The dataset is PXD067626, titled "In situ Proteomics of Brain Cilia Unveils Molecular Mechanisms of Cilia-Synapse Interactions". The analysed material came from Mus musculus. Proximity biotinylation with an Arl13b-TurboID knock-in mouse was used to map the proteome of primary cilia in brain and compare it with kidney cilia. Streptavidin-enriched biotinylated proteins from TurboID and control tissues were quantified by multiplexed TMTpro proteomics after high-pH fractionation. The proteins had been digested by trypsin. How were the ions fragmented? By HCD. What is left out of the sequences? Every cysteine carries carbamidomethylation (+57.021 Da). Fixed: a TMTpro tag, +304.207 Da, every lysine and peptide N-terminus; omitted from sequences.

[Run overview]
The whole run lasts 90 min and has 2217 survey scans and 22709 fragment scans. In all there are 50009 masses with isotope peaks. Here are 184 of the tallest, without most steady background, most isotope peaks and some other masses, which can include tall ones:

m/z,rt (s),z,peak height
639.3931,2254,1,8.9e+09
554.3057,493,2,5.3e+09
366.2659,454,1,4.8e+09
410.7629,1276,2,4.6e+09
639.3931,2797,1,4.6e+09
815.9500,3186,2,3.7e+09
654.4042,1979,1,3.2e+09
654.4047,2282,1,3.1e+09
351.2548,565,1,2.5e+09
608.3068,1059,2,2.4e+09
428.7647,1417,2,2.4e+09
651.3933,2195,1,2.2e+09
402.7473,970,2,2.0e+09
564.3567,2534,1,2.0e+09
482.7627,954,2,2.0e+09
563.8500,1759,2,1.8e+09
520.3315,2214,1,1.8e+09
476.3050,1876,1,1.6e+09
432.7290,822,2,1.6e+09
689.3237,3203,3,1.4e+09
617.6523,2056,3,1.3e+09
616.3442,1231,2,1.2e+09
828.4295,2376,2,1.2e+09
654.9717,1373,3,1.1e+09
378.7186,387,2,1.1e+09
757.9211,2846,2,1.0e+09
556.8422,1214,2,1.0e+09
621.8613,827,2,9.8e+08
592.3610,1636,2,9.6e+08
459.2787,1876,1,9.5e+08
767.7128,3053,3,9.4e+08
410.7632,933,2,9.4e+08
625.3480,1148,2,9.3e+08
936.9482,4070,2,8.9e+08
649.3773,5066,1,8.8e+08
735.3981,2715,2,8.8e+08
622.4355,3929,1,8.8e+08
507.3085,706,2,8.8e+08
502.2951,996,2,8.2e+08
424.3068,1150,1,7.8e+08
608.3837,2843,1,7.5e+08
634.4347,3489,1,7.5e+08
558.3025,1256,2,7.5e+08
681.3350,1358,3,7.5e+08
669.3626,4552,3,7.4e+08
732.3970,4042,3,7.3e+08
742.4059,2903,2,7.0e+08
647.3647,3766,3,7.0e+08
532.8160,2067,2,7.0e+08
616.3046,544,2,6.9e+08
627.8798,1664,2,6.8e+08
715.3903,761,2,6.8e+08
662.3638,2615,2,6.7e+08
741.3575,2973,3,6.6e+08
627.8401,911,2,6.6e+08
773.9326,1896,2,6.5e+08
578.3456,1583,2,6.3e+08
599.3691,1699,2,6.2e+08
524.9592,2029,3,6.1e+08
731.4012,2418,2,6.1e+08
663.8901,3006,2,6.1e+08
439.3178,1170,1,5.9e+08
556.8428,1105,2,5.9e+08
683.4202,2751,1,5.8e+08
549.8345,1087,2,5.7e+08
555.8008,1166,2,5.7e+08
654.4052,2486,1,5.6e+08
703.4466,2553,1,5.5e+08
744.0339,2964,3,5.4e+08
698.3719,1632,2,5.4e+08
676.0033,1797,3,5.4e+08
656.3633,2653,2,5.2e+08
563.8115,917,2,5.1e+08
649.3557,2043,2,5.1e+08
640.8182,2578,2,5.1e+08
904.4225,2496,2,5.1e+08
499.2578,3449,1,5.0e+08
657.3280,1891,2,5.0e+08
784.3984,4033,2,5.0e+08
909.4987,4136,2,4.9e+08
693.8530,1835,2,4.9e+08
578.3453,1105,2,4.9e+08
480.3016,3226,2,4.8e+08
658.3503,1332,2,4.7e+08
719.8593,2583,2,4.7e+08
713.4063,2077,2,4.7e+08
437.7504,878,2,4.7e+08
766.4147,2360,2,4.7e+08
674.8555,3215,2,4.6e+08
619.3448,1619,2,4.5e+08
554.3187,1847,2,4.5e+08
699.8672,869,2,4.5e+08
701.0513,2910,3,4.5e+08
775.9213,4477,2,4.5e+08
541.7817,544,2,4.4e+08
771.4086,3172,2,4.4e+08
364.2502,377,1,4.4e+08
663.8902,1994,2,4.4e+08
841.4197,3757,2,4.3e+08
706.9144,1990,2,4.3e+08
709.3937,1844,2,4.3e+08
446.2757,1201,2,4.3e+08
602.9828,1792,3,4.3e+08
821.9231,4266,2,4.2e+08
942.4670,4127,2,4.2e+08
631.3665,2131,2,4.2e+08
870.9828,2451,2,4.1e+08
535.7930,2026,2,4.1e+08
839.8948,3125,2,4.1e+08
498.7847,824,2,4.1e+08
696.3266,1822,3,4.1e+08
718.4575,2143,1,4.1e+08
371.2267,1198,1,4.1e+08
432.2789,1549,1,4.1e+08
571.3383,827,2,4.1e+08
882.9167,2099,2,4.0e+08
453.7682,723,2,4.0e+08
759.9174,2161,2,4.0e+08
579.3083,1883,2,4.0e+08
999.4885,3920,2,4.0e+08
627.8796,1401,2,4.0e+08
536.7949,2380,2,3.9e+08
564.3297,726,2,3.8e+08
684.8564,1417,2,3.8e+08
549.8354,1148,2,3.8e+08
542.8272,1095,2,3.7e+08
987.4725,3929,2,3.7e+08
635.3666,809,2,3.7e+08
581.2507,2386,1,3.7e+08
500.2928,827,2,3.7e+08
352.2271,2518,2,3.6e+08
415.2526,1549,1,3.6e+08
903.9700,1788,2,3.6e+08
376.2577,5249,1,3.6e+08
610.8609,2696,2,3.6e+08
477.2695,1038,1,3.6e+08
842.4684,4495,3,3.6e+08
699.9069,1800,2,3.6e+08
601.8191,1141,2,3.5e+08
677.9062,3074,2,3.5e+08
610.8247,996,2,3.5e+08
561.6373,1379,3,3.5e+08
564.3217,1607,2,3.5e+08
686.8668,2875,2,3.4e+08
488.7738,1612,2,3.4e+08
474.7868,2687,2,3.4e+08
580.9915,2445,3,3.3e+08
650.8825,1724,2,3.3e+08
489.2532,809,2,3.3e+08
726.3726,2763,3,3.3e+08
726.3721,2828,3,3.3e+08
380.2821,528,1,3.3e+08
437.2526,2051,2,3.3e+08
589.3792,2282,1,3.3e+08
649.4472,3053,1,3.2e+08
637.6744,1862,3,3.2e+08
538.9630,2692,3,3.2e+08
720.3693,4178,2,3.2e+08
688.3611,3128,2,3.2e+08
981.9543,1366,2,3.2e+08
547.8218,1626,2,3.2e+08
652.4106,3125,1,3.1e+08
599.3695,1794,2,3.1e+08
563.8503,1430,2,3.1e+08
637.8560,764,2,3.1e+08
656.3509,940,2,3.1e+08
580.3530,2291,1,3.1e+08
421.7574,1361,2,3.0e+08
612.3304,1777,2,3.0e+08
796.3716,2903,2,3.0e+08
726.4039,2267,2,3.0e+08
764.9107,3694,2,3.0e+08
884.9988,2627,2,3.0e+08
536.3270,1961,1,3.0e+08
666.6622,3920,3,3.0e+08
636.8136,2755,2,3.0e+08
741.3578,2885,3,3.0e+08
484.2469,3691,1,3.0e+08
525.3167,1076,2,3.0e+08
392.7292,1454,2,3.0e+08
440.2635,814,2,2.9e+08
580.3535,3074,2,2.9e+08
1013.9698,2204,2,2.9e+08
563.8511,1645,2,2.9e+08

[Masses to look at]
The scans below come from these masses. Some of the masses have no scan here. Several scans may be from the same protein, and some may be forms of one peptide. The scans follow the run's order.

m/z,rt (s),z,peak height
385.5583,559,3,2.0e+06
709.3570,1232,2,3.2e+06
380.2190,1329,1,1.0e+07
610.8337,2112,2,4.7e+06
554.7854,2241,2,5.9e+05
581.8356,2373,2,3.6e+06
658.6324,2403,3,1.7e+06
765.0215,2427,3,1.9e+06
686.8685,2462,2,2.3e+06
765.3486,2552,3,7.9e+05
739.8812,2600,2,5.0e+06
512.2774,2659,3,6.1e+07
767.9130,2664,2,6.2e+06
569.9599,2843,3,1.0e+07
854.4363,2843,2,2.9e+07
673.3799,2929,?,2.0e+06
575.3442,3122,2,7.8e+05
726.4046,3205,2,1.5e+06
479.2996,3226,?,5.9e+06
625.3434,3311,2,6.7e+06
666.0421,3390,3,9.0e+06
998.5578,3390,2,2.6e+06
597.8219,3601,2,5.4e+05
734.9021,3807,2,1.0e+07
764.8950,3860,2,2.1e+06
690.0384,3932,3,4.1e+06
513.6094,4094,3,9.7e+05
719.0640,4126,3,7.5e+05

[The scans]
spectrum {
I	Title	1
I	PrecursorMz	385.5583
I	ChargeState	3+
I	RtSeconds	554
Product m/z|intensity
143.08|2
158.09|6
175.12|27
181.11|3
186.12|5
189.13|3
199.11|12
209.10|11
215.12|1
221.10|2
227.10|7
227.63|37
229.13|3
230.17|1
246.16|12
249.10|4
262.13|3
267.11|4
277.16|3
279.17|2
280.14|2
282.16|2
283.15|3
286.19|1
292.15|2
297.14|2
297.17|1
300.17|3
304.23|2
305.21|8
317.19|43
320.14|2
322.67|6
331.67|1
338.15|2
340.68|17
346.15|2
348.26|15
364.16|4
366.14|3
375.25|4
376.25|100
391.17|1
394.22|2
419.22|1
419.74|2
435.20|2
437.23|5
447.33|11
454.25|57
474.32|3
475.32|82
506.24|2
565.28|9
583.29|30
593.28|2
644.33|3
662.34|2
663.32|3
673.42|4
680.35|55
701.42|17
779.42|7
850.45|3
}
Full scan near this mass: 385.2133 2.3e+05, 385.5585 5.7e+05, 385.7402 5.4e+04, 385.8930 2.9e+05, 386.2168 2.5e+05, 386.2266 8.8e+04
Peak labels:
y1 175.12
y2 246.16
y3 317.19
y4 454.25
y4²⁺ 227.63
y5 583.29
y5²⁺ 292.15
y6 680.35
y6²⁺ 340.68
y7 779.42
b1 376.25
b2 475.32
b4 701.42
b5²⁺ 419.74
y1-NH3 158.09
y2-NH3 229.13
y3-NH3 300.17
y4-NH3 437.23
y5-H2O 565.28
y5-H2O²⁺ 283.15
y6-H2O 662.34
y6-NH3 663.32
y6-H2O²⁺ 331.67
a1 348.26
a2 447.33
a4 673.42
internal AA 143.08
internal HA-CO 181.11
internal PE-CO 199.11
internal HA 209.10
internal PE 227.10
internal EH-H2O 249.10
internal EH 267.11
internal HAA 280.14
internal EHA-H2O 320.14
internal EHA 338.15
internal PEH-H2O 346.15
internal PEH 364.16
internal PEHA 435.20
internal PEHAA 506.24
whole tag 305.21
Peptide matches:
  AVPEHAAR: secure, 99%
Source protein: Dynactin subunit 3 (Dctn3, Q9Z0Y1)

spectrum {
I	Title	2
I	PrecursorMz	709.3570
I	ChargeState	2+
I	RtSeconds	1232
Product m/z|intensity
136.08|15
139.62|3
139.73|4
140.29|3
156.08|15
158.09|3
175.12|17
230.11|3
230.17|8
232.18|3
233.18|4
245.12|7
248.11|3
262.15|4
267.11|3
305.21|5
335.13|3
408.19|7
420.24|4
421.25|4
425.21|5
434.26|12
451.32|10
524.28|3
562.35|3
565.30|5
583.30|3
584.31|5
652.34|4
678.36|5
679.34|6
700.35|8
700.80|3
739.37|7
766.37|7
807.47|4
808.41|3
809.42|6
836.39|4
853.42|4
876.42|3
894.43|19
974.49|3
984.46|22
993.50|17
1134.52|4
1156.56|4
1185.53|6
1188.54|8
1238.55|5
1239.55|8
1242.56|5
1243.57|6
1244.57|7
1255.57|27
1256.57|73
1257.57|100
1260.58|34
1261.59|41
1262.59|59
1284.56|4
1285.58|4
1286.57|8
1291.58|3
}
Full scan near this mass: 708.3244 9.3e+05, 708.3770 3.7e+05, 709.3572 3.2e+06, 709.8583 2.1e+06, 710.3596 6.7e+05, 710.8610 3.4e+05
Peak labels:
y1 175.12
y2 262.15
y3 425.21
y4 524.28
y5 652.34
y6 739.37
y7 853.42
y8 984.46
b1 434.26
b2 565.30
b3 679.34
b4 766.37
b5 894.43
b6 993.50
b7 1156.56
y1-NH3 158.09
y2-NH3 245.12
y3-NH3 408.19
y7-NH3 836.39
b5-H2O 876.42
precursor-H2O²⁺ 700.35
Y immonium 136.08
whole tag 305.21
Peptide matches:
  EMNSQVYSR: secure, 99%
Source protein: Probable phospholipid-transporting ATPase IIA (Atp9a, O70228)

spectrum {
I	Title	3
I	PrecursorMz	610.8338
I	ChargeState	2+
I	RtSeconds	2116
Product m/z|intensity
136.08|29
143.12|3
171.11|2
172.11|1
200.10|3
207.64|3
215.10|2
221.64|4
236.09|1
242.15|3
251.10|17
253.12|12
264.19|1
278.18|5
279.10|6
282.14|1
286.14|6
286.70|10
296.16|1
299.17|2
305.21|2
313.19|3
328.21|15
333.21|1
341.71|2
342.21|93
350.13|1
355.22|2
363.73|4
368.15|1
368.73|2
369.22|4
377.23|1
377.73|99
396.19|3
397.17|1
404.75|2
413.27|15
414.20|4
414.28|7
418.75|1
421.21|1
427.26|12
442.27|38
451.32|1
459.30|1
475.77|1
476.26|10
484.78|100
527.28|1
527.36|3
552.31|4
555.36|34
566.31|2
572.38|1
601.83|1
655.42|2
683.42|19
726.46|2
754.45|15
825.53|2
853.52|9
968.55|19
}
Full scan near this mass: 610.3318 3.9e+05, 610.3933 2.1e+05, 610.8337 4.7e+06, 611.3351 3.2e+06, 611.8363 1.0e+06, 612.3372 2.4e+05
Peak labels:
y2 253.12
y3 368.15
b1 442.27
b2 555.36
b3 683.42
b4 754.45
b4²⁺ 377.73
b5 853.52
b5²⁺ 427.26
b6 968.55
b6²⁺ 484.78
b7²⁺ 566.31
y3-H2O 350.13
b4-H2O²⁺ 368.73
b4-NH3²⁺ 369.22
b5-NH3²⁺ 418.75
b6-H2O²⁺ 475.77
b6-NH3²⁺ 476.26
a1 414.28
a2 527.36
a3 655.42
a4 726.46
a5 825.53
precursor-H2O²⁺ 601.83
internal AV-CO 143.12
internal AV 171.11
internal QA-CO 172.11
internal QA 200.10
internal VD 215.10
internal LQ 242.15
internal DY-CO 251.10
internal DY 279.10
internal AVD 286.14
internal QAV 299.17
internal LQA 313.19
internal QAVD 414.20
Y immonium 136.08
whole tag 305.21
Peptide matches:
  HLQAVDYA: secure, 99%
Source protein: Synaptic vesicle glycoprotein 2A (Sv2a, Q9JIS5)

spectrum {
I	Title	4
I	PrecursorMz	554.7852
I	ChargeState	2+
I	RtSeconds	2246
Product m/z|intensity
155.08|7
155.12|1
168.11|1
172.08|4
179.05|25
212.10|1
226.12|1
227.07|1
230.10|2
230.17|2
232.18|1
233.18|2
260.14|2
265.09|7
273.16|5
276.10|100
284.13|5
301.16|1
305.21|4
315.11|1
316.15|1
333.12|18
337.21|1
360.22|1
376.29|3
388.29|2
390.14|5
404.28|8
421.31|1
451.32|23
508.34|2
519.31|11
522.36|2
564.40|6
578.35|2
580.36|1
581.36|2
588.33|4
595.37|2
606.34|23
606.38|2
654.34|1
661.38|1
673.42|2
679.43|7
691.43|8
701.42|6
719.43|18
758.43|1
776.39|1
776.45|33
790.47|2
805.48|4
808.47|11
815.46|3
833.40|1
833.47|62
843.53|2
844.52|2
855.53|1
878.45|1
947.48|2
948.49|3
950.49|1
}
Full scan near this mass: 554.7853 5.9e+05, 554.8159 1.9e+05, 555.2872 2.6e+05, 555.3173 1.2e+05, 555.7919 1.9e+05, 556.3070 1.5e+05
Peak labels:
y1 179.05
y2 276.10
y3 333.12
y4 390.14
b1 404.28
b2 519.31
b3 606.34
b4 719.43
b5 776.45
b6 833.47
y3-H2O 315.11
b3-H2O 588.33
b4-H2O 701.42
b5-H2O 758.43
b6-H2O 815.46
a1 376.29
a3 578.35
a4 691.43
a6 805.48
internal GP 155.08
internal GGP 212.10
internal DSL 316.15
whole tag 305.21
Peptide matches:
  VDSLGGPC: secure, 99%
Source protein: Isoform 2 of 1-phosphatidylinositol 4,5-bisphosphate phosphodiesterase eta-2 (Plch2, A2AP18-2) (or a close relative)

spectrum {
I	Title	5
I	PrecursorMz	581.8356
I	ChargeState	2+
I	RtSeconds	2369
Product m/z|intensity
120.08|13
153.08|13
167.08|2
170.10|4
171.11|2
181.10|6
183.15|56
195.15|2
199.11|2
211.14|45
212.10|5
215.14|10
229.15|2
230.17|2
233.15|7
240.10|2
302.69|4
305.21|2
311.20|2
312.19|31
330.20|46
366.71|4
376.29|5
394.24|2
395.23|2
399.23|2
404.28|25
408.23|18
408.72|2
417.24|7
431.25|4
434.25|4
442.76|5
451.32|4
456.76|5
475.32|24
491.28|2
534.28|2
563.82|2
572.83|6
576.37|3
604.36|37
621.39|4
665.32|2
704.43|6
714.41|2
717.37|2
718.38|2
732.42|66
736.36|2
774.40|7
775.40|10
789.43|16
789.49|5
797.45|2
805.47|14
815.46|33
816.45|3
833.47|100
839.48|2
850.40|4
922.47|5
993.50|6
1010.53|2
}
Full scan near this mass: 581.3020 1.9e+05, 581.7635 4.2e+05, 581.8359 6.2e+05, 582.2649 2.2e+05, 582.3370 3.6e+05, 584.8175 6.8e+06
Peak labels:
y2 233.15
y3 330.20
y4 431.25
b1 404.28
b2 475.32
b3 604.36
b4 732.42
b5 833.47
y2-H2O 215.14
y3-H2O 312.19
b4-H2O 714.41
b5-H2O 815.46
b5-NH3 816.45
a1 376.29
a3 576.37
a4 704.43
a5 805.47
precursor-H2O²⁺ 572.83
internal TP-CO 171.11
internal TP-H2O 181.10
internal PL-CO 183.15
internal TP 199.11
internal PL 211.14
whole tag 305.21
Peptide matches:
  VAEQTPLT: secure, 99%
Source protein: Aldehyde dehydrogenase, mitochondrial (Aldh2, P47738)

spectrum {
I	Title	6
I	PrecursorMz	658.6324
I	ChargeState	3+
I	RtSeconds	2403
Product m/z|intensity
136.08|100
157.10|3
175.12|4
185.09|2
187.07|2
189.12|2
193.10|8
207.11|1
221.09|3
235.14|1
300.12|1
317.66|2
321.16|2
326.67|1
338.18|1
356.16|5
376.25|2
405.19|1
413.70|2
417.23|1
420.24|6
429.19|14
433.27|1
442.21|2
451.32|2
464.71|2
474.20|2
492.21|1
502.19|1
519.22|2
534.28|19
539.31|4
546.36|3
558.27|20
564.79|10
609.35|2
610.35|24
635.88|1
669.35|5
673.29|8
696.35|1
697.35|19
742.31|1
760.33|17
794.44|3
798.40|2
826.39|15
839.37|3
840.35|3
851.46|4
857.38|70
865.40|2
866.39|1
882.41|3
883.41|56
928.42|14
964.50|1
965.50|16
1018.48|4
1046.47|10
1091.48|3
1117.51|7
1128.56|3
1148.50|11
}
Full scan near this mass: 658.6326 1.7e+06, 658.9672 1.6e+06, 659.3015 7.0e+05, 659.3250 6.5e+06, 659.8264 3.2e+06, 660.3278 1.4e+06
Peak labels:
y1 175.12
y2 338.18
y4 558.27
y5 673.29
y6 760.33
y7 857.38
y7²⁺ 429.19
y8 928.42
y8²⁺ 464.71
y9 1091.48
y10 1148.50
b1 420.24
b2 534.28
b3 697.35
b4 826.39
b5 883.41
b6 1046.47
b7 1117.51
y2-NH3 321.16
y6-H2O 742.31
y7-H2O 839.37
y7-NH3 840.35
b5-H2O 865.40
b5-NH3 866.39
a3 669.35
a4 798.40
a6 1018.48
internal PS-CO 157.10
internal PS 185.09
internal EG 187.07
internal GY-CO 193.10
internal GY 221.09
internal PSD 300.12
Y immonium 136.08
Peptide matches:
  DNYEGYAPSDGYYR: secure, 99%
Source protein: Synaptic vesicle glycoprotein 2B (Sv2b, Q8BG39)

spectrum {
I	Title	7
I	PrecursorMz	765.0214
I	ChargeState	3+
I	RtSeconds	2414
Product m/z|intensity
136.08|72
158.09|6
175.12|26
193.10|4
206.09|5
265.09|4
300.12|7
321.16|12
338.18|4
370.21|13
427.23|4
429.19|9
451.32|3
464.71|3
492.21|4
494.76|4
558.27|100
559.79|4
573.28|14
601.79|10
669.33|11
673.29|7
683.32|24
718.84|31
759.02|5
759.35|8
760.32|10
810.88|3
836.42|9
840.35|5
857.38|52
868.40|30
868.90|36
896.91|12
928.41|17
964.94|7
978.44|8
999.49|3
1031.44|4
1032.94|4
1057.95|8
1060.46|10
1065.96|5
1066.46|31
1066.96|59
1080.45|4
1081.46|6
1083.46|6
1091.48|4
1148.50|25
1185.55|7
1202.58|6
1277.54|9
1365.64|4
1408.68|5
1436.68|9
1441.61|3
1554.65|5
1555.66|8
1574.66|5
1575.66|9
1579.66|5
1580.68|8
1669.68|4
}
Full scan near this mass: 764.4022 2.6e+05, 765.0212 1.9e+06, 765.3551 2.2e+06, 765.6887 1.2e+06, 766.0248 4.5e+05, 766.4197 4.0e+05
Compared with scan 6, the neutral mass is about 319.17 Da heavier. The peaks in common include scan 6's y5, y6, y7, y7²⁺, y8, y8²⁺, y9 and y10. Shifted by that mass: scan 6's b5 to 1202.58 (b7 here), b6 to 1365.64 (b8 here), b7 to 1436.68 (b9 here).
Peak labels:
y1 175.12
y2 338.18
y4 558.27
y5 673.29
y6 760.32
y7 857.38
y7²⁺ 429.19
y8 928.41
y8²⁺ 464.71
y9 1091.48
y10 1148.50
y11 1277.54
y13 1554.65
y14 1669.68
b3²⁺ 370.21
b4²⁺ 427.23
b6²⁺ 573.28
b7 1202.58
b7²⁺ 601.79
b8 1365.64
b8²⁺ 683.32
b9 1436.68
b9²⁺ 718.84
b11²⁺ 810.88
b12²⁺ 868.40
b13²⁺ 896.91
b14²⁺ 978.44
y1-NH3 158.09
y2-NH3 321.16
y7-NH3 840.35
b4-NH3 836.42
b5-NH3 999.49
b7-NH3 1185.55
a9 1408.68
precursor-H2O³⁺ 759.02
precursor-NH3³⁺ 759.35
internal PSD 300.12
Y immonium 136.08
b12²⁺+i 868.90
y13+i 1555.66
Peptide matches:
  YRDNYEGYAPSDGYYR: secure, 99%
Source protein: Synaptic vesicle glycoprotein 2B (Sv2b, Q8BG39)

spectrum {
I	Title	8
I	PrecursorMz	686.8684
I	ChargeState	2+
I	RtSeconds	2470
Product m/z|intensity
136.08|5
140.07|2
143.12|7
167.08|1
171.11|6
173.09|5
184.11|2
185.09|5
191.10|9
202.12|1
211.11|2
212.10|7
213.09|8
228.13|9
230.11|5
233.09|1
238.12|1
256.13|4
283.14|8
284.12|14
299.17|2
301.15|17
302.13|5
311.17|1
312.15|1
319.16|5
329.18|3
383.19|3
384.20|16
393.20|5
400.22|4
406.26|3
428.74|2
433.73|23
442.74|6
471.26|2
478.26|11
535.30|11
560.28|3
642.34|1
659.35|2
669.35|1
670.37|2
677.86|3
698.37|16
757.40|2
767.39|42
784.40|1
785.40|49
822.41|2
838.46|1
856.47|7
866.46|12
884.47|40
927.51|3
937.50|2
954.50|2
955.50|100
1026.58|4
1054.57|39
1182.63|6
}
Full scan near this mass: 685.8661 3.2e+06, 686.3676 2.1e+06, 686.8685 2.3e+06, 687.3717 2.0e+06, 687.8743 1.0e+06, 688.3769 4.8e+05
Peak labels:
y2 191.10
y3 319.16
b1 406.26
b2 535.30
b3 698.37
b4 785.40
b5 884.47
b6 955.50
b7 1054.57
b8 1182.63
y2-H2O 173.09
y3-H2O 301.15
y3-NH3 302.13
y4-H2O 400.22
y5-H2O 471.26
b4-H2O 767.39
b5-H2O 866.46
b6-H2O 937.50
a3 670.37
a4 757.40
a5 856.47
a6 927.51
a7 1026.58
precursor-H2O²⁺ 677.86
internal VA-CO 143.12
internal VA 171.11
internal QT-CO 202.12
internal QT-H2O 212.10
internal VQ 228.13
internal QT 230.11
internal AVQ 299.17
internal VQT-H2O 311.17
internal VQT 329.18
Y immonium 136.08
Peptide matches:
  TEYSVAVQTA: secure, 99%
Source protein: Phytanoyl-CoA hydroxylase-interacting protein (Phyhip, Q8K0S0)

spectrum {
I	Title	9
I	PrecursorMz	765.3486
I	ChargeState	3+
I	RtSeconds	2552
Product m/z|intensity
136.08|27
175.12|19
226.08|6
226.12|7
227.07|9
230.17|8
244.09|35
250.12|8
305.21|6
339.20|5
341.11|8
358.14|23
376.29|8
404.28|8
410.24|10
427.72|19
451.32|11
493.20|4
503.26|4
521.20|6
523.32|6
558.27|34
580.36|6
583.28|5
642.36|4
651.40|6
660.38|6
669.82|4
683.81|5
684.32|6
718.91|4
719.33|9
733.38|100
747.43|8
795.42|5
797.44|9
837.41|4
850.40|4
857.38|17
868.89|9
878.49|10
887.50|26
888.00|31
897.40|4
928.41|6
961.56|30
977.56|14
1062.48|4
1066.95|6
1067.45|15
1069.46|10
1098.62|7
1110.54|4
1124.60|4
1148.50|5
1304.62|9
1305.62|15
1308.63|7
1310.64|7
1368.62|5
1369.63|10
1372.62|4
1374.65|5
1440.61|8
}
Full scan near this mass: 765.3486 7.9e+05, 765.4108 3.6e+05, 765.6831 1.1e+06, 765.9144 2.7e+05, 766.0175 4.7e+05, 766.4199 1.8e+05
Against scan 7, this peptide measures about 0.98 Da heavier. Recurring here: that scan's y1, y4, y7, y8 and y10. Shifted by that mass, divided by the ion's charge: scan 7's b4²⁺ to 427.72, b8²⁺ to 683.81, b9²⁺ to 719.33, b12²⁺ to 868.89, b13²⁺ to 897.40.
Peak labels:
y1 175.12
y4 558.27
y7 857.38
y8 928.41
y10 1148.50
y12 1440.61
b4²⁺ 427.72
b8²⁺ 683.81
b9²⁺ 719.33
b12²⁺ 868.89
b13²⁺ 897.40
b4-NH3 837.41
Y immonium 136.08
whole tag 305.21
b8²⁺+i 684.32
Peptide matches:
  YRDN[Deamidated]YEGYAPSDGYYR: probable, 85%
  another sequence or form: outside chance, 15%
Source protein: Synaptic vesicle glycoprotein 2B (Sv2b, Q8BG39)

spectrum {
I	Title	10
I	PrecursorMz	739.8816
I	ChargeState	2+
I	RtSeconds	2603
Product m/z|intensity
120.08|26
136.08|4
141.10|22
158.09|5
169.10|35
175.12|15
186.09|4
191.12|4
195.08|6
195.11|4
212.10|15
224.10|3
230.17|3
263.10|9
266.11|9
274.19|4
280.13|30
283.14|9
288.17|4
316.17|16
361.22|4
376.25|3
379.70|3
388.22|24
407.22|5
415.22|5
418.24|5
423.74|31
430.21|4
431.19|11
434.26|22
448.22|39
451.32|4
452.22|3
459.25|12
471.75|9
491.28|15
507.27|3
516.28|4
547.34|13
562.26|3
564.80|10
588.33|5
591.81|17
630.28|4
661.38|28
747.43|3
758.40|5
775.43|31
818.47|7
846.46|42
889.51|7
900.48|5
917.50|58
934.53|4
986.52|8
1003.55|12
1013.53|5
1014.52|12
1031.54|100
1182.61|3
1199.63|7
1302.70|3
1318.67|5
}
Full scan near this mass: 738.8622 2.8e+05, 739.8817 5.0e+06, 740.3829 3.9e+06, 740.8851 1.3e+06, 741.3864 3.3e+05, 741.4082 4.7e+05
Peak labels: nothing assigned
Peptide matches: none found

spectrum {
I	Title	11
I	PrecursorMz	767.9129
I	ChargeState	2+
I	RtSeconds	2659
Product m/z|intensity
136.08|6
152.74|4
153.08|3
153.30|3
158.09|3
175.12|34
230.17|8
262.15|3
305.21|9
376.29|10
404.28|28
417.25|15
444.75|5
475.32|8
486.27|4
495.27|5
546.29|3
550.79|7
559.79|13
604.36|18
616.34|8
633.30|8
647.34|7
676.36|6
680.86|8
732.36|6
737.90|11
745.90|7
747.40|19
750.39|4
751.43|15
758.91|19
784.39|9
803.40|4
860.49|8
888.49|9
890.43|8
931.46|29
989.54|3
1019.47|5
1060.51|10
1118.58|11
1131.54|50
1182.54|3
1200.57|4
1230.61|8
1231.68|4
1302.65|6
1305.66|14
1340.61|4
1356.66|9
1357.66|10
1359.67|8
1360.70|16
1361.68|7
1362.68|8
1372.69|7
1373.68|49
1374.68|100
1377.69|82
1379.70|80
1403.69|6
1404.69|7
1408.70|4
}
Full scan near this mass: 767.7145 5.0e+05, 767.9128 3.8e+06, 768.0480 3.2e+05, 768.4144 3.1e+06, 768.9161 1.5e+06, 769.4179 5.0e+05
Peak labels:
y1 175.12
y3 417.25
y4 546.29
y5 647.34
y6 784.39
y7 931.46
y8 1060.51
y9 1131.54
b1 404.28
b2 475.32
b3 604.36
b4 751.43
b5 888.49
b5²⁺ 444.75
b6 989.54
b6²⁺ 495.27
b7 1118.58
b7²⁺ 559.79
b8 1231.68
b8²⁺ 616.34
b9 1360.70
b9²⁺ 680.86
y1-NH3 158.09
b6-H2O²⁺ 486.27
b7-H2O²⁺ 550.79
a1 376.29
precursor-H2O²⁺ 758.91
whole tag 305.21
Peptide matches:
  VAEFHTELER: secure, 99%
Source protein: 26S proteasome non-ATPase regulatory subunit 8 (Psmd8, Q9CX56)

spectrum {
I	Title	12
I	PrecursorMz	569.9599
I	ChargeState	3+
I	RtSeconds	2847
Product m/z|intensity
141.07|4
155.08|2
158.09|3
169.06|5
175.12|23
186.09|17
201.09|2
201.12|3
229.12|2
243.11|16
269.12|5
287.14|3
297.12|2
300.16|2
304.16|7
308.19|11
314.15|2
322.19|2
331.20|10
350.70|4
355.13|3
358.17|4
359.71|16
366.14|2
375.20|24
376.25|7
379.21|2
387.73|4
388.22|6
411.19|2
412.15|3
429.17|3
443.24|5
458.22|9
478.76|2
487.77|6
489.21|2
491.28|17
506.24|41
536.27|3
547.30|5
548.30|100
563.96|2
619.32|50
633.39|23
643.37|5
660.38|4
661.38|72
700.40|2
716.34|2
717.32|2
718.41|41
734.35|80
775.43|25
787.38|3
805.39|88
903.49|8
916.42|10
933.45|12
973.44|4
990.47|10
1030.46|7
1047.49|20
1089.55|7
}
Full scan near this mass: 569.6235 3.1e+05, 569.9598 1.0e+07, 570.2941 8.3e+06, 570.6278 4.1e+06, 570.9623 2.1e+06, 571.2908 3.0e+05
Peak labels:
y1 175.12
y2 304.16
y3 375.20
y4 506.24
y5 619.32
y6 734.35
y7 805.39
y8 933.45
y9 990.47
y10 1047.49
b1 376.25
b2 491.28
b3 548.30
b4 661.38
b5 718.41
b6 775.43
b7 903.49
b9 1089.55
y1-NH3 158.09
y2-NH3 287.14
y3-NH3 358.17
y4-NH3 489.21
y6-H2O 716.34
y6-NH3 717.32
y7-H2O 787.38
y8-NH3 916.42
y8-H2O²⁺ 458.22
y9-NH3 973.44
y10-NH3 1030.46
b4-H2O 643.37
b5-H2O 700.40
a4 633.39
precursor-H2O³⁺ 563.96
internal GQ 186.09
internal AE 201.09
internal DL-CO 201.12
internal DL 229.12
internal GGQ 243.11
internal ADL 300.16
internal GGQA 314.15
Peptide matches:
  ADGLGGQADLMAER: secure, 99%
Source protein: Synaptic vesicle glycoprotein 2B (Sv2b, Q8BG39)

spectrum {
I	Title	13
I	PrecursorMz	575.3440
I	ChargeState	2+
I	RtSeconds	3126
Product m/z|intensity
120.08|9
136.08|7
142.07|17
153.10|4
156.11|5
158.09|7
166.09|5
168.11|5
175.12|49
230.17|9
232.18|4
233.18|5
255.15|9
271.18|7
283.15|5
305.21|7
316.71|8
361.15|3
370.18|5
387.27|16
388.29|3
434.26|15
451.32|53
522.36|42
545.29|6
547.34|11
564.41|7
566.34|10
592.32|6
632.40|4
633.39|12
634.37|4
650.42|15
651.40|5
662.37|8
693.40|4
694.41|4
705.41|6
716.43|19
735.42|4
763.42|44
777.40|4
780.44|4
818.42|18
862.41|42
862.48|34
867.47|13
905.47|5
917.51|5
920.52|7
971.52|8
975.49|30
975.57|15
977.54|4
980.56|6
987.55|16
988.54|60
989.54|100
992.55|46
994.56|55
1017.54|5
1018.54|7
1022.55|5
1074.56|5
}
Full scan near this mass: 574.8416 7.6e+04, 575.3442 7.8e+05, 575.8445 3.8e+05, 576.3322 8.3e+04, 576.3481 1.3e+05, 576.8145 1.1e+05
Peak labels:
y1 175.12
y3 387.27
y6 716.43
b1 434.26
b2 547.34
b3 634.37
b4 763.42
b5 862.48
b6 975.57
y1-NH3 158.09
y2-NH3 271.18
a4 735.42
precursor-H2O²⁺ 566.34
whole tag 305.21
Peptide matches:
  ELSEVLR: uncertain, 50%
  ELSEVIR: uncertain, 50%
I/L variants: identical fragment masses.
Source protein: B-cell CLL/lymphoma 9-like protein (Bcl9l, Q67FY2) (or a close relative)

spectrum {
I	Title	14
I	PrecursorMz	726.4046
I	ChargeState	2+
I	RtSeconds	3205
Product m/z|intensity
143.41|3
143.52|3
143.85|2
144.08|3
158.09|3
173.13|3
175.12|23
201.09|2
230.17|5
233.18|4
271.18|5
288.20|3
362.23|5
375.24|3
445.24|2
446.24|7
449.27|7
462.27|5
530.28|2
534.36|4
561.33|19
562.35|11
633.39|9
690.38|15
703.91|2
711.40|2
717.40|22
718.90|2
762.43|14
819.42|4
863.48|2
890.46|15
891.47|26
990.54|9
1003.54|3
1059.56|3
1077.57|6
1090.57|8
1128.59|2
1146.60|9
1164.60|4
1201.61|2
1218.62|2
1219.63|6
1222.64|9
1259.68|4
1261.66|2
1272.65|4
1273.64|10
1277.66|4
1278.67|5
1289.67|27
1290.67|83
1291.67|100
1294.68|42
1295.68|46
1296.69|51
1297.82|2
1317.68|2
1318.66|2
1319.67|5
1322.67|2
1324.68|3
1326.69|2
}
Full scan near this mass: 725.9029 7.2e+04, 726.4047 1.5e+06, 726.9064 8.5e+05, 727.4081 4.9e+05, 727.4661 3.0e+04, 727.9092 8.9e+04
Peak labels:
y1 175.12
y2 288.20
y3 375.24
y4 462.27
y5 561.33
y6 690.38
y7 819.42
y8 890.46
y9 1003.54
y10 1090.57
b1 362.23
b2 449.27
b3 562.35
b4 633.39
b5 762.43
b6 891.47
b7 990.54
b8 1077.57
b9 1164.60
y1-NH3 158.09
y2-NH3 271.18
y4-NH3 445.24
b8-H2O 1059.56
b9-H2O 1146.60
b10-H2O 1259.68
a3 534.36
a6 863.48
precursor-H2O²⁺ 717.40
Peptide matches:
  GSIAEEVSSIR: secure, 99%
Source protein: NFX1-type zinc finger-containing protein 1 (Znfx1, Q8R151)

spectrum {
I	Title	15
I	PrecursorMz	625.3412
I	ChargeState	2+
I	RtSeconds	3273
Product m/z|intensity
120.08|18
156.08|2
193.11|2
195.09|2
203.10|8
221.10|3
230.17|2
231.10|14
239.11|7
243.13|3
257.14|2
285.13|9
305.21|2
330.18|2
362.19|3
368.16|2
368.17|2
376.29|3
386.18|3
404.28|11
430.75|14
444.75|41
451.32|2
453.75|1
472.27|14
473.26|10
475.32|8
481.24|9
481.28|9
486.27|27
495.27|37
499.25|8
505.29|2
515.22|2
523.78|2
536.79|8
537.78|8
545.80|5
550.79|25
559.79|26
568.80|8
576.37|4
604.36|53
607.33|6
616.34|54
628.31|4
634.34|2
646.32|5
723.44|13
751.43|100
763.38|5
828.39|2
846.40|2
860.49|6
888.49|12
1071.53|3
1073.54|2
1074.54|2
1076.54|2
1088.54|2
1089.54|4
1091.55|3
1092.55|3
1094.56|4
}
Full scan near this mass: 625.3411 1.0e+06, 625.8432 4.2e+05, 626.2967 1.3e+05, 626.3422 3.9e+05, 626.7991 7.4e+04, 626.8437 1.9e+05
Compared with scan 11, the neutral mass is about 285.14 Da lighter. The peaks in common include scan 11's b1, b2, b3, b4, b5, b5²⁺, b6²⁺ and b7²⁺. Moved by the same mass: scan 11's y5 to 362.19 (y3 here), y6 to 499.25 (y4 here), y7 to 646.32 (y5 here), y9 to 846.40 (y7 here).
Peak labels:
y3 362.19
y4 499.25
y5 646.32
y7 846.40
b1 404.28
b2 475.32
b3 604.36
b4 751.43
b5 888.49
b5²⁺ 444.75
b6²⁺ 495.27
b7²⁺ 559.79
y2-H2O 243.13
y4-H2O 481.24
y5-H2O 628.31
y7-H2O 828.39
b6-H2O²⁺ 486.27
b7-H2O²⁺ 550.79
a1 376.29
a3 576.37
a4 723.44
a5 860.49
precursor-H2O²⁺ 616.34
internal TE-CO 203.10
internal HT-H2O 221.10
internal TE 231.10
internal HT 239.11
internal FH-CO 257.14
internal FH 285.13
internal HTE 368.16
internal FHT-H2O 368.17
internal FHT 386.18
internal EFHT 515.22
F immonium 120.08
whole tag 305.21
Peptide matches:
  VAEFHTEL: secure, 99%
Source protein: 26S proteasome non-ATPase regulatory subunit 8 (Psmd8, Q9CX56)

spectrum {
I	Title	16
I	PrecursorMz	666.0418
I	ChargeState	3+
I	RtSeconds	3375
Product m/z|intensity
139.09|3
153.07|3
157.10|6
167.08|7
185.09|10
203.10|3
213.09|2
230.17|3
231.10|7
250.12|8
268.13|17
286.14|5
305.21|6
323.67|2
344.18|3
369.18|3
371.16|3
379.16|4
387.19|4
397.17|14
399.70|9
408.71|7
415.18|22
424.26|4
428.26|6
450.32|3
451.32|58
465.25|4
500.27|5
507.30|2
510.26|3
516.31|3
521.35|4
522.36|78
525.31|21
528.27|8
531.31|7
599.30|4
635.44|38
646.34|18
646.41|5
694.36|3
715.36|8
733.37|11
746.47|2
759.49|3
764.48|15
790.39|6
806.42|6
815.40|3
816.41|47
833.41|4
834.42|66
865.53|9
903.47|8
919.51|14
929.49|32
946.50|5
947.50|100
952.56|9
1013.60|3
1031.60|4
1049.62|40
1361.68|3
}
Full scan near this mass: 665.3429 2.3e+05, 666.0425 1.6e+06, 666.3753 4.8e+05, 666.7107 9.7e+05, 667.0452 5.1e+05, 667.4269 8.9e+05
Peak labels:
y1 451.32
y2 522.36
y3 635.44
y4 764.48
y5 865.53
y6 952.56
y7 1049.62
y7²⁺ 525.31
b2 531.31
b3 646.34
b4 733.37
b5 834.42
b6 947.50
b10 1361.68
y4-H2O 746.47
y5-H2O²⁺ 424.26
y7-H2O 1031.60
y7-H2O²⁺ 516.31
b4-H2O 715.36
b5-H2O 816.41
b6-H2O 929.49
a5 806.42
a6 919.51
internal PS-CO 157.10
internal PS-H2O 167.08
internal PS 185.09
internal TE-CO 203.10
internal TE-H2O 213.09
internal TE 231.10
internal PST-H2O 268.13
internal PST 286.14
internal TEL 344.18
internal PSTE 415.18
internal PSTEL 528.27
internal PSTELA 599.30
whole tag 305.21
Peptide matches:
  PEDSTIPSTELAK: secure, 99%
Source protein: 26S proteasome non-ATPase regulatory subunit 8 (Psmd8, Q9CX56)

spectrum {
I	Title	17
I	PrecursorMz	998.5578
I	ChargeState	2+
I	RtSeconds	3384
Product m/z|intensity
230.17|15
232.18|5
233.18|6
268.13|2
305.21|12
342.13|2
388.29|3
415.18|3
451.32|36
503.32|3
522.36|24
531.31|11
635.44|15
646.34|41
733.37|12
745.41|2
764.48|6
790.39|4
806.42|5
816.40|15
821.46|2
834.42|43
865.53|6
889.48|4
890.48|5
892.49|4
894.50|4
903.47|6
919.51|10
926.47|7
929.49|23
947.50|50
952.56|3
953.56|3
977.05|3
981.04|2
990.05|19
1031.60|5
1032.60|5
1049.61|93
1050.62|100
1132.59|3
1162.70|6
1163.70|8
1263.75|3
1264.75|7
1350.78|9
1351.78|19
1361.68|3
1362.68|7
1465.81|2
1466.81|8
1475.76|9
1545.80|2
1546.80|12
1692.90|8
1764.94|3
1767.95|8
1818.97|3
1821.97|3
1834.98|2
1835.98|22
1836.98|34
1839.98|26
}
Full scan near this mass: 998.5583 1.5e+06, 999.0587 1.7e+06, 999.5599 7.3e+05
Same neutral mass as scan 16, at another charge and at about the same time. Shared peaks include that scan's b10, y1, y2, y3, y4, y5, y6 and y7.
Peak labels:
y1 451.32
y2 522.36
y3 635.44
y4 764.48
y5 865.53
y6 952.56
y7 1049.61
y8 1162.70
y9 1263.75
y10 1350.78
y11 1465.81
b2 531.31
b3 646.34
b4 733.37
b5 834.42
b6 947.50
b10 1361.68
b12 1545.80
y7-H2O 1031.60
b5-H2O 816.40
b6-H2O 929.49
a2 503.32
a5 806.42
a6 919.51
internal PSTE 415.18
whole tag 305.21
y6+i 953.56
y7-H2O+i 1032.60
y7+i 1050.62
y8+i 1163.70
Peptide matches:
  PEDSTIPSTELAK: secure, 99%
Source protein: 26S proteasome non-ATPase regulatory subunit 8 (Psmd8, Q9CX56)

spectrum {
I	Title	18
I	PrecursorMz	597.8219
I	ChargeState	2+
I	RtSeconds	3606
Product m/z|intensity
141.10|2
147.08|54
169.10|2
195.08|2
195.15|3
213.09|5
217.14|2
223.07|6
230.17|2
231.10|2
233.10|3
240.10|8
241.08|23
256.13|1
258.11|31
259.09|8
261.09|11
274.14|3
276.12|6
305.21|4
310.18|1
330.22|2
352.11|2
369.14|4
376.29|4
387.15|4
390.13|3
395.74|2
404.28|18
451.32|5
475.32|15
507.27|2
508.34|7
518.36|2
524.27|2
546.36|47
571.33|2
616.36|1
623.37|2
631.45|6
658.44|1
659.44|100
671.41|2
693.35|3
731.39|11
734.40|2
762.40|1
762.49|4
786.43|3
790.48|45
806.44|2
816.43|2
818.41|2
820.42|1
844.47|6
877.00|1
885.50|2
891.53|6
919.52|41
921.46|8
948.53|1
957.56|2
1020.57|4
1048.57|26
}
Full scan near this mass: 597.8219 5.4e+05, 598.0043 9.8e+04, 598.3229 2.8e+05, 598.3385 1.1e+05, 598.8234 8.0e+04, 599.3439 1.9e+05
Peak labels:
y1 147.08
y2 276.12
b1 404.28
b2 475.32
b3 546.36
b4 659.44
b5 790.48
b6 919.52
b7 1048.57
y2-H2O 258.11
y2-NH3 259.09
y3-H2O 387.15
a1 376.29
a3 518.36
a4 631.45
a5 762.49
a6 891.53
a7 1020.57
internal ME-CO 233.10
internal ME 261.09
internal MEE 390.13
whole tag 305.21
Peptide matches:
  VAALMEEQ: secure, 99%
Source protein: Telomere length regulation protein TEL2 homolog (Telo2, Q9DC40)

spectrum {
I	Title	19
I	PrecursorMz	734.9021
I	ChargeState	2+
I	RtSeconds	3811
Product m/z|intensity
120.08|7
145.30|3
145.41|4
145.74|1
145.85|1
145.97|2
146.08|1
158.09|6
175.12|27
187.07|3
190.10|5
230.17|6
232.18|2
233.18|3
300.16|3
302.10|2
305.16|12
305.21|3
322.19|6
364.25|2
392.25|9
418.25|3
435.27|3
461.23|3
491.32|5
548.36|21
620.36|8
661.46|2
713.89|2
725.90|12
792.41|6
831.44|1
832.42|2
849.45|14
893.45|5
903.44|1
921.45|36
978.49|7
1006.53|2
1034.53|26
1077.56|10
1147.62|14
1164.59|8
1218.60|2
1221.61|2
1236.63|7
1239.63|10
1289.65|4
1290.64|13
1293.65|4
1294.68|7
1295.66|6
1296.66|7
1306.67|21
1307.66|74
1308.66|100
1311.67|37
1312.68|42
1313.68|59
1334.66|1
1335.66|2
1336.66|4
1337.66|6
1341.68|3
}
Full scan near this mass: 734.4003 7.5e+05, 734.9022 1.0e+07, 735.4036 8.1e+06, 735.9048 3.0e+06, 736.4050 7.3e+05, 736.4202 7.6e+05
Peak labels:
y1 175.12
y2 322.19
y3 435.27
y4 548.36
y7 849.45
y8 978.49
y9 1077.56
b1 392.25
b2 491.32
b3 620.36
b5 792.41
b6 921.45
b7 1034.53
b8 1147.62
b9 1294.68
y1-NH3 158.09
y2-NH3 305.16
y3-NH3 418.25
y7-H2O 831.44
y7-NH3 832.42
b6-H2O 903.44
a1 364.25
a6 893.45
a7 1006.53
precursor-H2O²⁺ 725.90
internal GEL 300.16
internal EDG 302.10
F immonium 120.08
whole tag 305.21
Peptide matches:
  SVEDGELIFR: secure, 99%
Source protein: Phytanoyl-CoA hydroxylase-interacting protein (Phyhip, Q8K0S0)

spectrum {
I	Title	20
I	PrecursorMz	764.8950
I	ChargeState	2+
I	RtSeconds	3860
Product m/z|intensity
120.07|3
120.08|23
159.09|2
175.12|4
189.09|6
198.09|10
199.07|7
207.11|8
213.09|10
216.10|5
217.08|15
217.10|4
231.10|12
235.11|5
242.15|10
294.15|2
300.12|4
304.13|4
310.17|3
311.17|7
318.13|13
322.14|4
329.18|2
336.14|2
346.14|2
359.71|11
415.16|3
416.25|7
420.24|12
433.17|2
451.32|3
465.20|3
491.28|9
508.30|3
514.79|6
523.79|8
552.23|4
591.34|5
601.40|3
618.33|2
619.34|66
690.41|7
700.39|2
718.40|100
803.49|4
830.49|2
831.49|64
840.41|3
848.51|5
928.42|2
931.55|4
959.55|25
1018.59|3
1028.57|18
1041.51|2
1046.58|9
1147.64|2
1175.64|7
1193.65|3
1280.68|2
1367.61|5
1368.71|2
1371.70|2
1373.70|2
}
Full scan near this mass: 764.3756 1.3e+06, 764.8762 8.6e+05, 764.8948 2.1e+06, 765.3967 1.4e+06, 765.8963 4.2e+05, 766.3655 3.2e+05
Peak labels:
y1 120.07
y3 336.14
b1 420.24
b2 491.28
b3 619.34
b4 718.40
b5 831.49
b6 959.55
b7 1046.58
b8 1193.65
b9 1280.68
y2-H2O 231.10
y3-H2O 318.13
y4-H2O 465.20
y5-H2O 552.23
b4-H2O 700.39
b7-H2O 1028.57
b8-H2O 1175.64
a3 591.34
a4 690.41
a5 803.49
a6 931.55
a7 1018.59
internal SE-CO 189.09
internal QS-H2O 198.09
internal SE-H2O 199.07
internal SF-CO 207.11
internal QS 216.10
internal SE 217.08
internal SF-H2O 217.10
internal SF 235.11
internal LQ 242.15
internal SFS-H2O 304.13
internal LQS-H2O 311.17
internal SFS 322.14
internal LQS 329.18
F immonium 120.08
Peptide matches:
  DAQVLQSFSET: secure, 99%
Source protein: Tubulin-specific chaperone D (Tbcd, Q8BYA0)

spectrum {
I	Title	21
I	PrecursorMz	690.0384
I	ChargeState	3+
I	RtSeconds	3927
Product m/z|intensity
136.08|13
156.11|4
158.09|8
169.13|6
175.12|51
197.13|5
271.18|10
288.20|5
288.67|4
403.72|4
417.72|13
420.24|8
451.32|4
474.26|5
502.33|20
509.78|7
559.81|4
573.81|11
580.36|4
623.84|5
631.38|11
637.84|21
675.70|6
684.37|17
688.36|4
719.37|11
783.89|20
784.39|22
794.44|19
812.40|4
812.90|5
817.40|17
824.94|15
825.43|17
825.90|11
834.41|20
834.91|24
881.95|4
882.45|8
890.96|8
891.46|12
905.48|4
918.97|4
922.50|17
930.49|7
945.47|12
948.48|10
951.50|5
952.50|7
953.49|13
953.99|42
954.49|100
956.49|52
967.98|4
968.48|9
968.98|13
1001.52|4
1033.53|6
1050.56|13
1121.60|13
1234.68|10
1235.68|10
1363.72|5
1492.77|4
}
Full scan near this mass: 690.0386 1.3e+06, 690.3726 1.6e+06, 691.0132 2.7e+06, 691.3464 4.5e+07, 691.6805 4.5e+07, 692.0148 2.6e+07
Peak labels:
y1 175.12
y2 288.20
y4 502.33
y5 631.38
y6 794.44
y7 922.50
y8 1050.56
y9 1121.60
y10 1234.68
y11 1363.72
y12 1492.77
y13²⁺ 824.94
b1 420.24
b2²⁺ 288.67
b4²⁺ 417.72
b5²⁺ 474.26
b6²⁺ 509.78
b7²⁺ 573.81
b8²⁺ 637.84
b9²⁺ 719.37
b10²⁺ 783.89
b12²⁺ 890.96
y1-NH3 158.09
y2-NH3 271.18
y7-NH3 905.48
y8-NH3 1033.53
b3-NH3 688.36
b4-NH3 817.40
b5-NH3 930.49
b6-NH3 1001.52
b11-NH3²⁺ 825.90
b12-H2O²⁺ 881.95
precursor-NH3³⁺ 684.37
Y immonium 136.08
b10²⁺+i 784.39
y13²⁺+i 825.43
b12-H2O²⁺+i 882.45
b12²⁺+i 891.46
y10+i 1235.68
Peptide matches:
  DREELAQQYETILR: secure, 99%
Source protein: Synaptic vesicle glycoprotein 2A (Sv2a, Q9JIS5)

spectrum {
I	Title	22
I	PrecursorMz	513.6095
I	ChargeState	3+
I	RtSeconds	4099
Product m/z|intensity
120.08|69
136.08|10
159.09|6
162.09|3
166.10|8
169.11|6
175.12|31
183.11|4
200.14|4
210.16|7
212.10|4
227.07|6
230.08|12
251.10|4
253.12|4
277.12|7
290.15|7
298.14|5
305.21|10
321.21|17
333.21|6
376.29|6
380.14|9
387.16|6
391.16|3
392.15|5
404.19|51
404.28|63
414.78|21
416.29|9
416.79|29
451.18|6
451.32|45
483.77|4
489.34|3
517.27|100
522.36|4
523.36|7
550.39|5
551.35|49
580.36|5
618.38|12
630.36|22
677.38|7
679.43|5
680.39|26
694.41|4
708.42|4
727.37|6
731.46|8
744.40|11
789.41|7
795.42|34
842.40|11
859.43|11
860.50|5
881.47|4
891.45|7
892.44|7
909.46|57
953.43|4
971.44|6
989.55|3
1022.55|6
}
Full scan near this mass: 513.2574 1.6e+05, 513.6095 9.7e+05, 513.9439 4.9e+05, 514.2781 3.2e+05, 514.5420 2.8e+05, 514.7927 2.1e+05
Peak labels:
y1 175.12
y2 290.15
y3 404.19
y4 517.27
y5 630.36
y6 744.40
y7 859.43
b1 404.28
b2 551.35
b3 680.39
b4 795.42
b5 909.46
b6 1022.55
y3-NH3 387.16
y6-NH3 727.37
y7-NH3 842.40
y8-NH3 971.44
b5-H2O 891.45
b5-NH3 892.44
a1 376.29
a2 523.36
a5 881.47
internal DN 230.08
internal FE 277.12
internal FED 392.15
F immonium 120.08
whole tag 305.21
Peptide matches:
  VFEDNLLNDR: secure, 99%
Source protein: Tubulin-specific chaperone D (Tbcd, Q8BYA0)

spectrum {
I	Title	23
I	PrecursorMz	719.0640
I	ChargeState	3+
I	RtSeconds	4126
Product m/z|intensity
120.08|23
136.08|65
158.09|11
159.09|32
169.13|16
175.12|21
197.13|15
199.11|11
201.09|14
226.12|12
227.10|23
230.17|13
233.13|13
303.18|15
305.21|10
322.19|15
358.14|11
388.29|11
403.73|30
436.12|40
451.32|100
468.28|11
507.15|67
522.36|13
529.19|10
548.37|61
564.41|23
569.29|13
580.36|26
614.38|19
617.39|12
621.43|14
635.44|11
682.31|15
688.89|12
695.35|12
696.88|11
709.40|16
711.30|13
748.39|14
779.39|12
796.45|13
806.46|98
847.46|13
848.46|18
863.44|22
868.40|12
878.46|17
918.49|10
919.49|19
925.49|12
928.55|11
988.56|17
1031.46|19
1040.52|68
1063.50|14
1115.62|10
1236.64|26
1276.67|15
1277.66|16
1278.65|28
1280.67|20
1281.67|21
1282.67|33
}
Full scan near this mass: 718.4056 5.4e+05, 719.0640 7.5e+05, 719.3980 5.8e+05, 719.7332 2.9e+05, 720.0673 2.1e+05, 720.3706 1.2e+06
Peak labels:
y1 451.32
y2 580.36
y3 709.40
y4 806.46
y4²⁺ 403.73
b1 468.28
b5 796.45
b6 925.49
b7 1040.52
b9 1236.64
Y immonium 136.08
whole tag 305.21
Peptide matches:
  YLGGTEDPVLPEEK: secure, 99%
Source protein: Telomere length regulation protein TEL2 homolog (Telo2, Q9DC40)

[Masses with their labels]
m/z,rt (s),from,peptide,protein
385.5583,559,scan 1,AVPEHAAR,Dctn3
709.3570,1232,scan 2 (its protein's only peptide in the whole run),EMNSQVYSR,Atp9a (rests on one peptide)
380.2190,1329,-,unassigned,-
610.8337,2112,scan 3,HLQAVDYA,Sv2a
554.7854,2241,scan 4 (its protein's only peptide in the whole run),VDSLGGPC,Plch2 (or a close relative) (rests on one peptide)
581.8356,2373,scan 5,VAEQTPLT,Aldh2
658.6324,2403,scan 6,DNYEGYAPSDGYYR,Sv2b
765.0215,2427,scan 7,YRDNYEGYAPSDGYYR,Sv2b
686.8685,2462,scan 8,TEYSVAVQTA,Phyhip
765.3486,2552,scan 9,YRDN[Deamidated]YEGYAPSDGYYR,Sv2b
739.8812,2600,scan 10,unassigned,-
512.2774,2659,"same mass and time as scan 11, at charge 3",VAEFHTELER,Psmd8
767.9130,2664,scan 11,VAEFHTELER,Psmd8
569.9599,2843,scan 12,ADGLGGQADLMAER,Sv2b
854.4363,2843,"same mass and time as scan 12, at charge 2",ADGLGGQADLMAER,Sv2b
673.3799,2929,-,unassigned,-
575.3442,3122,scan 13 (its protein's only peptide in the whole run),ELSEVLR (I or L uncertain),Bcl9l (or a close relative) (rests on one peptide)
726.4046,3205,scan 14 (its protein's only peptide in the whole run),GSIAEEVSSIR,Znfx1 (rests on one peptide)
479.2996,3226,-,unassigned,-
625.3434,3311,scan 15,VAEFHTEL,Psmd8
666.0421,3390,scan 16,PEDSTIPSTELAK,Psmd8
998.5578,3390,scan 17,PEDSTIPSTELAK,Psmd8
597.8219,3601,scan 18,VAALMEEQ,Telo2
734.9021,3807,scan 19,SVEDGELIFR,Phyhip
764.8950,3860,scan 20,DAQVLQSFSET,Tbcd
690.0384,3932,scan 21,DREELAQQYETILR,Sv2a
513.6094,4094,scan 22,VFEDNLLNDR,Tbcd
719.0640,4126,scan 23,YLGGTEDPVLPEEK,Telo2

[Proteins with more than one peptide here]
- Scans 3 and 21: 2 peptides of Synaptic vesicle glycoprotein 2A (Sv2a, Q9JIS5). These scans cover residues 144-157 and 474-481 of its 742 residues.
- Scans 6, 7, 9 and 12: 3 peptides of Synaptic vesicle glycoprotein 2B (Sv2b, Q8BG39). These scans cover residues 6-21 and 71-84 of its 683 residues.
- Scans 8 and 19: 2 peptides of Phytanoyl-CoA hydroxylase-interacting protein (Phyhip, Q8K0S0). These scans cover residues 82-91 and 268-277 of its 330 residues.
- Scans 11, 15, 16 and 17: 3 peptides of 26S proteasome non-ATPase regulatory subunit 8 (Psmd8, Q9CX56). These scans cover residues 208-217 and 328-340 of its 353 residues.
- Scans 18 and 23: 2 peptides of Telomere length regulation protein TEL2 homolog (Telo2, Q9DC40). These scans cover residues 38-51 and 133-140 of its 840 residues.
- Scans 20 and 22: 2 peptides of Tubulin-specific chaperone D (Tbcd, Q8BYA0). These scans cover residues 1018-1028 and 1032-1041 of its 1196 residues.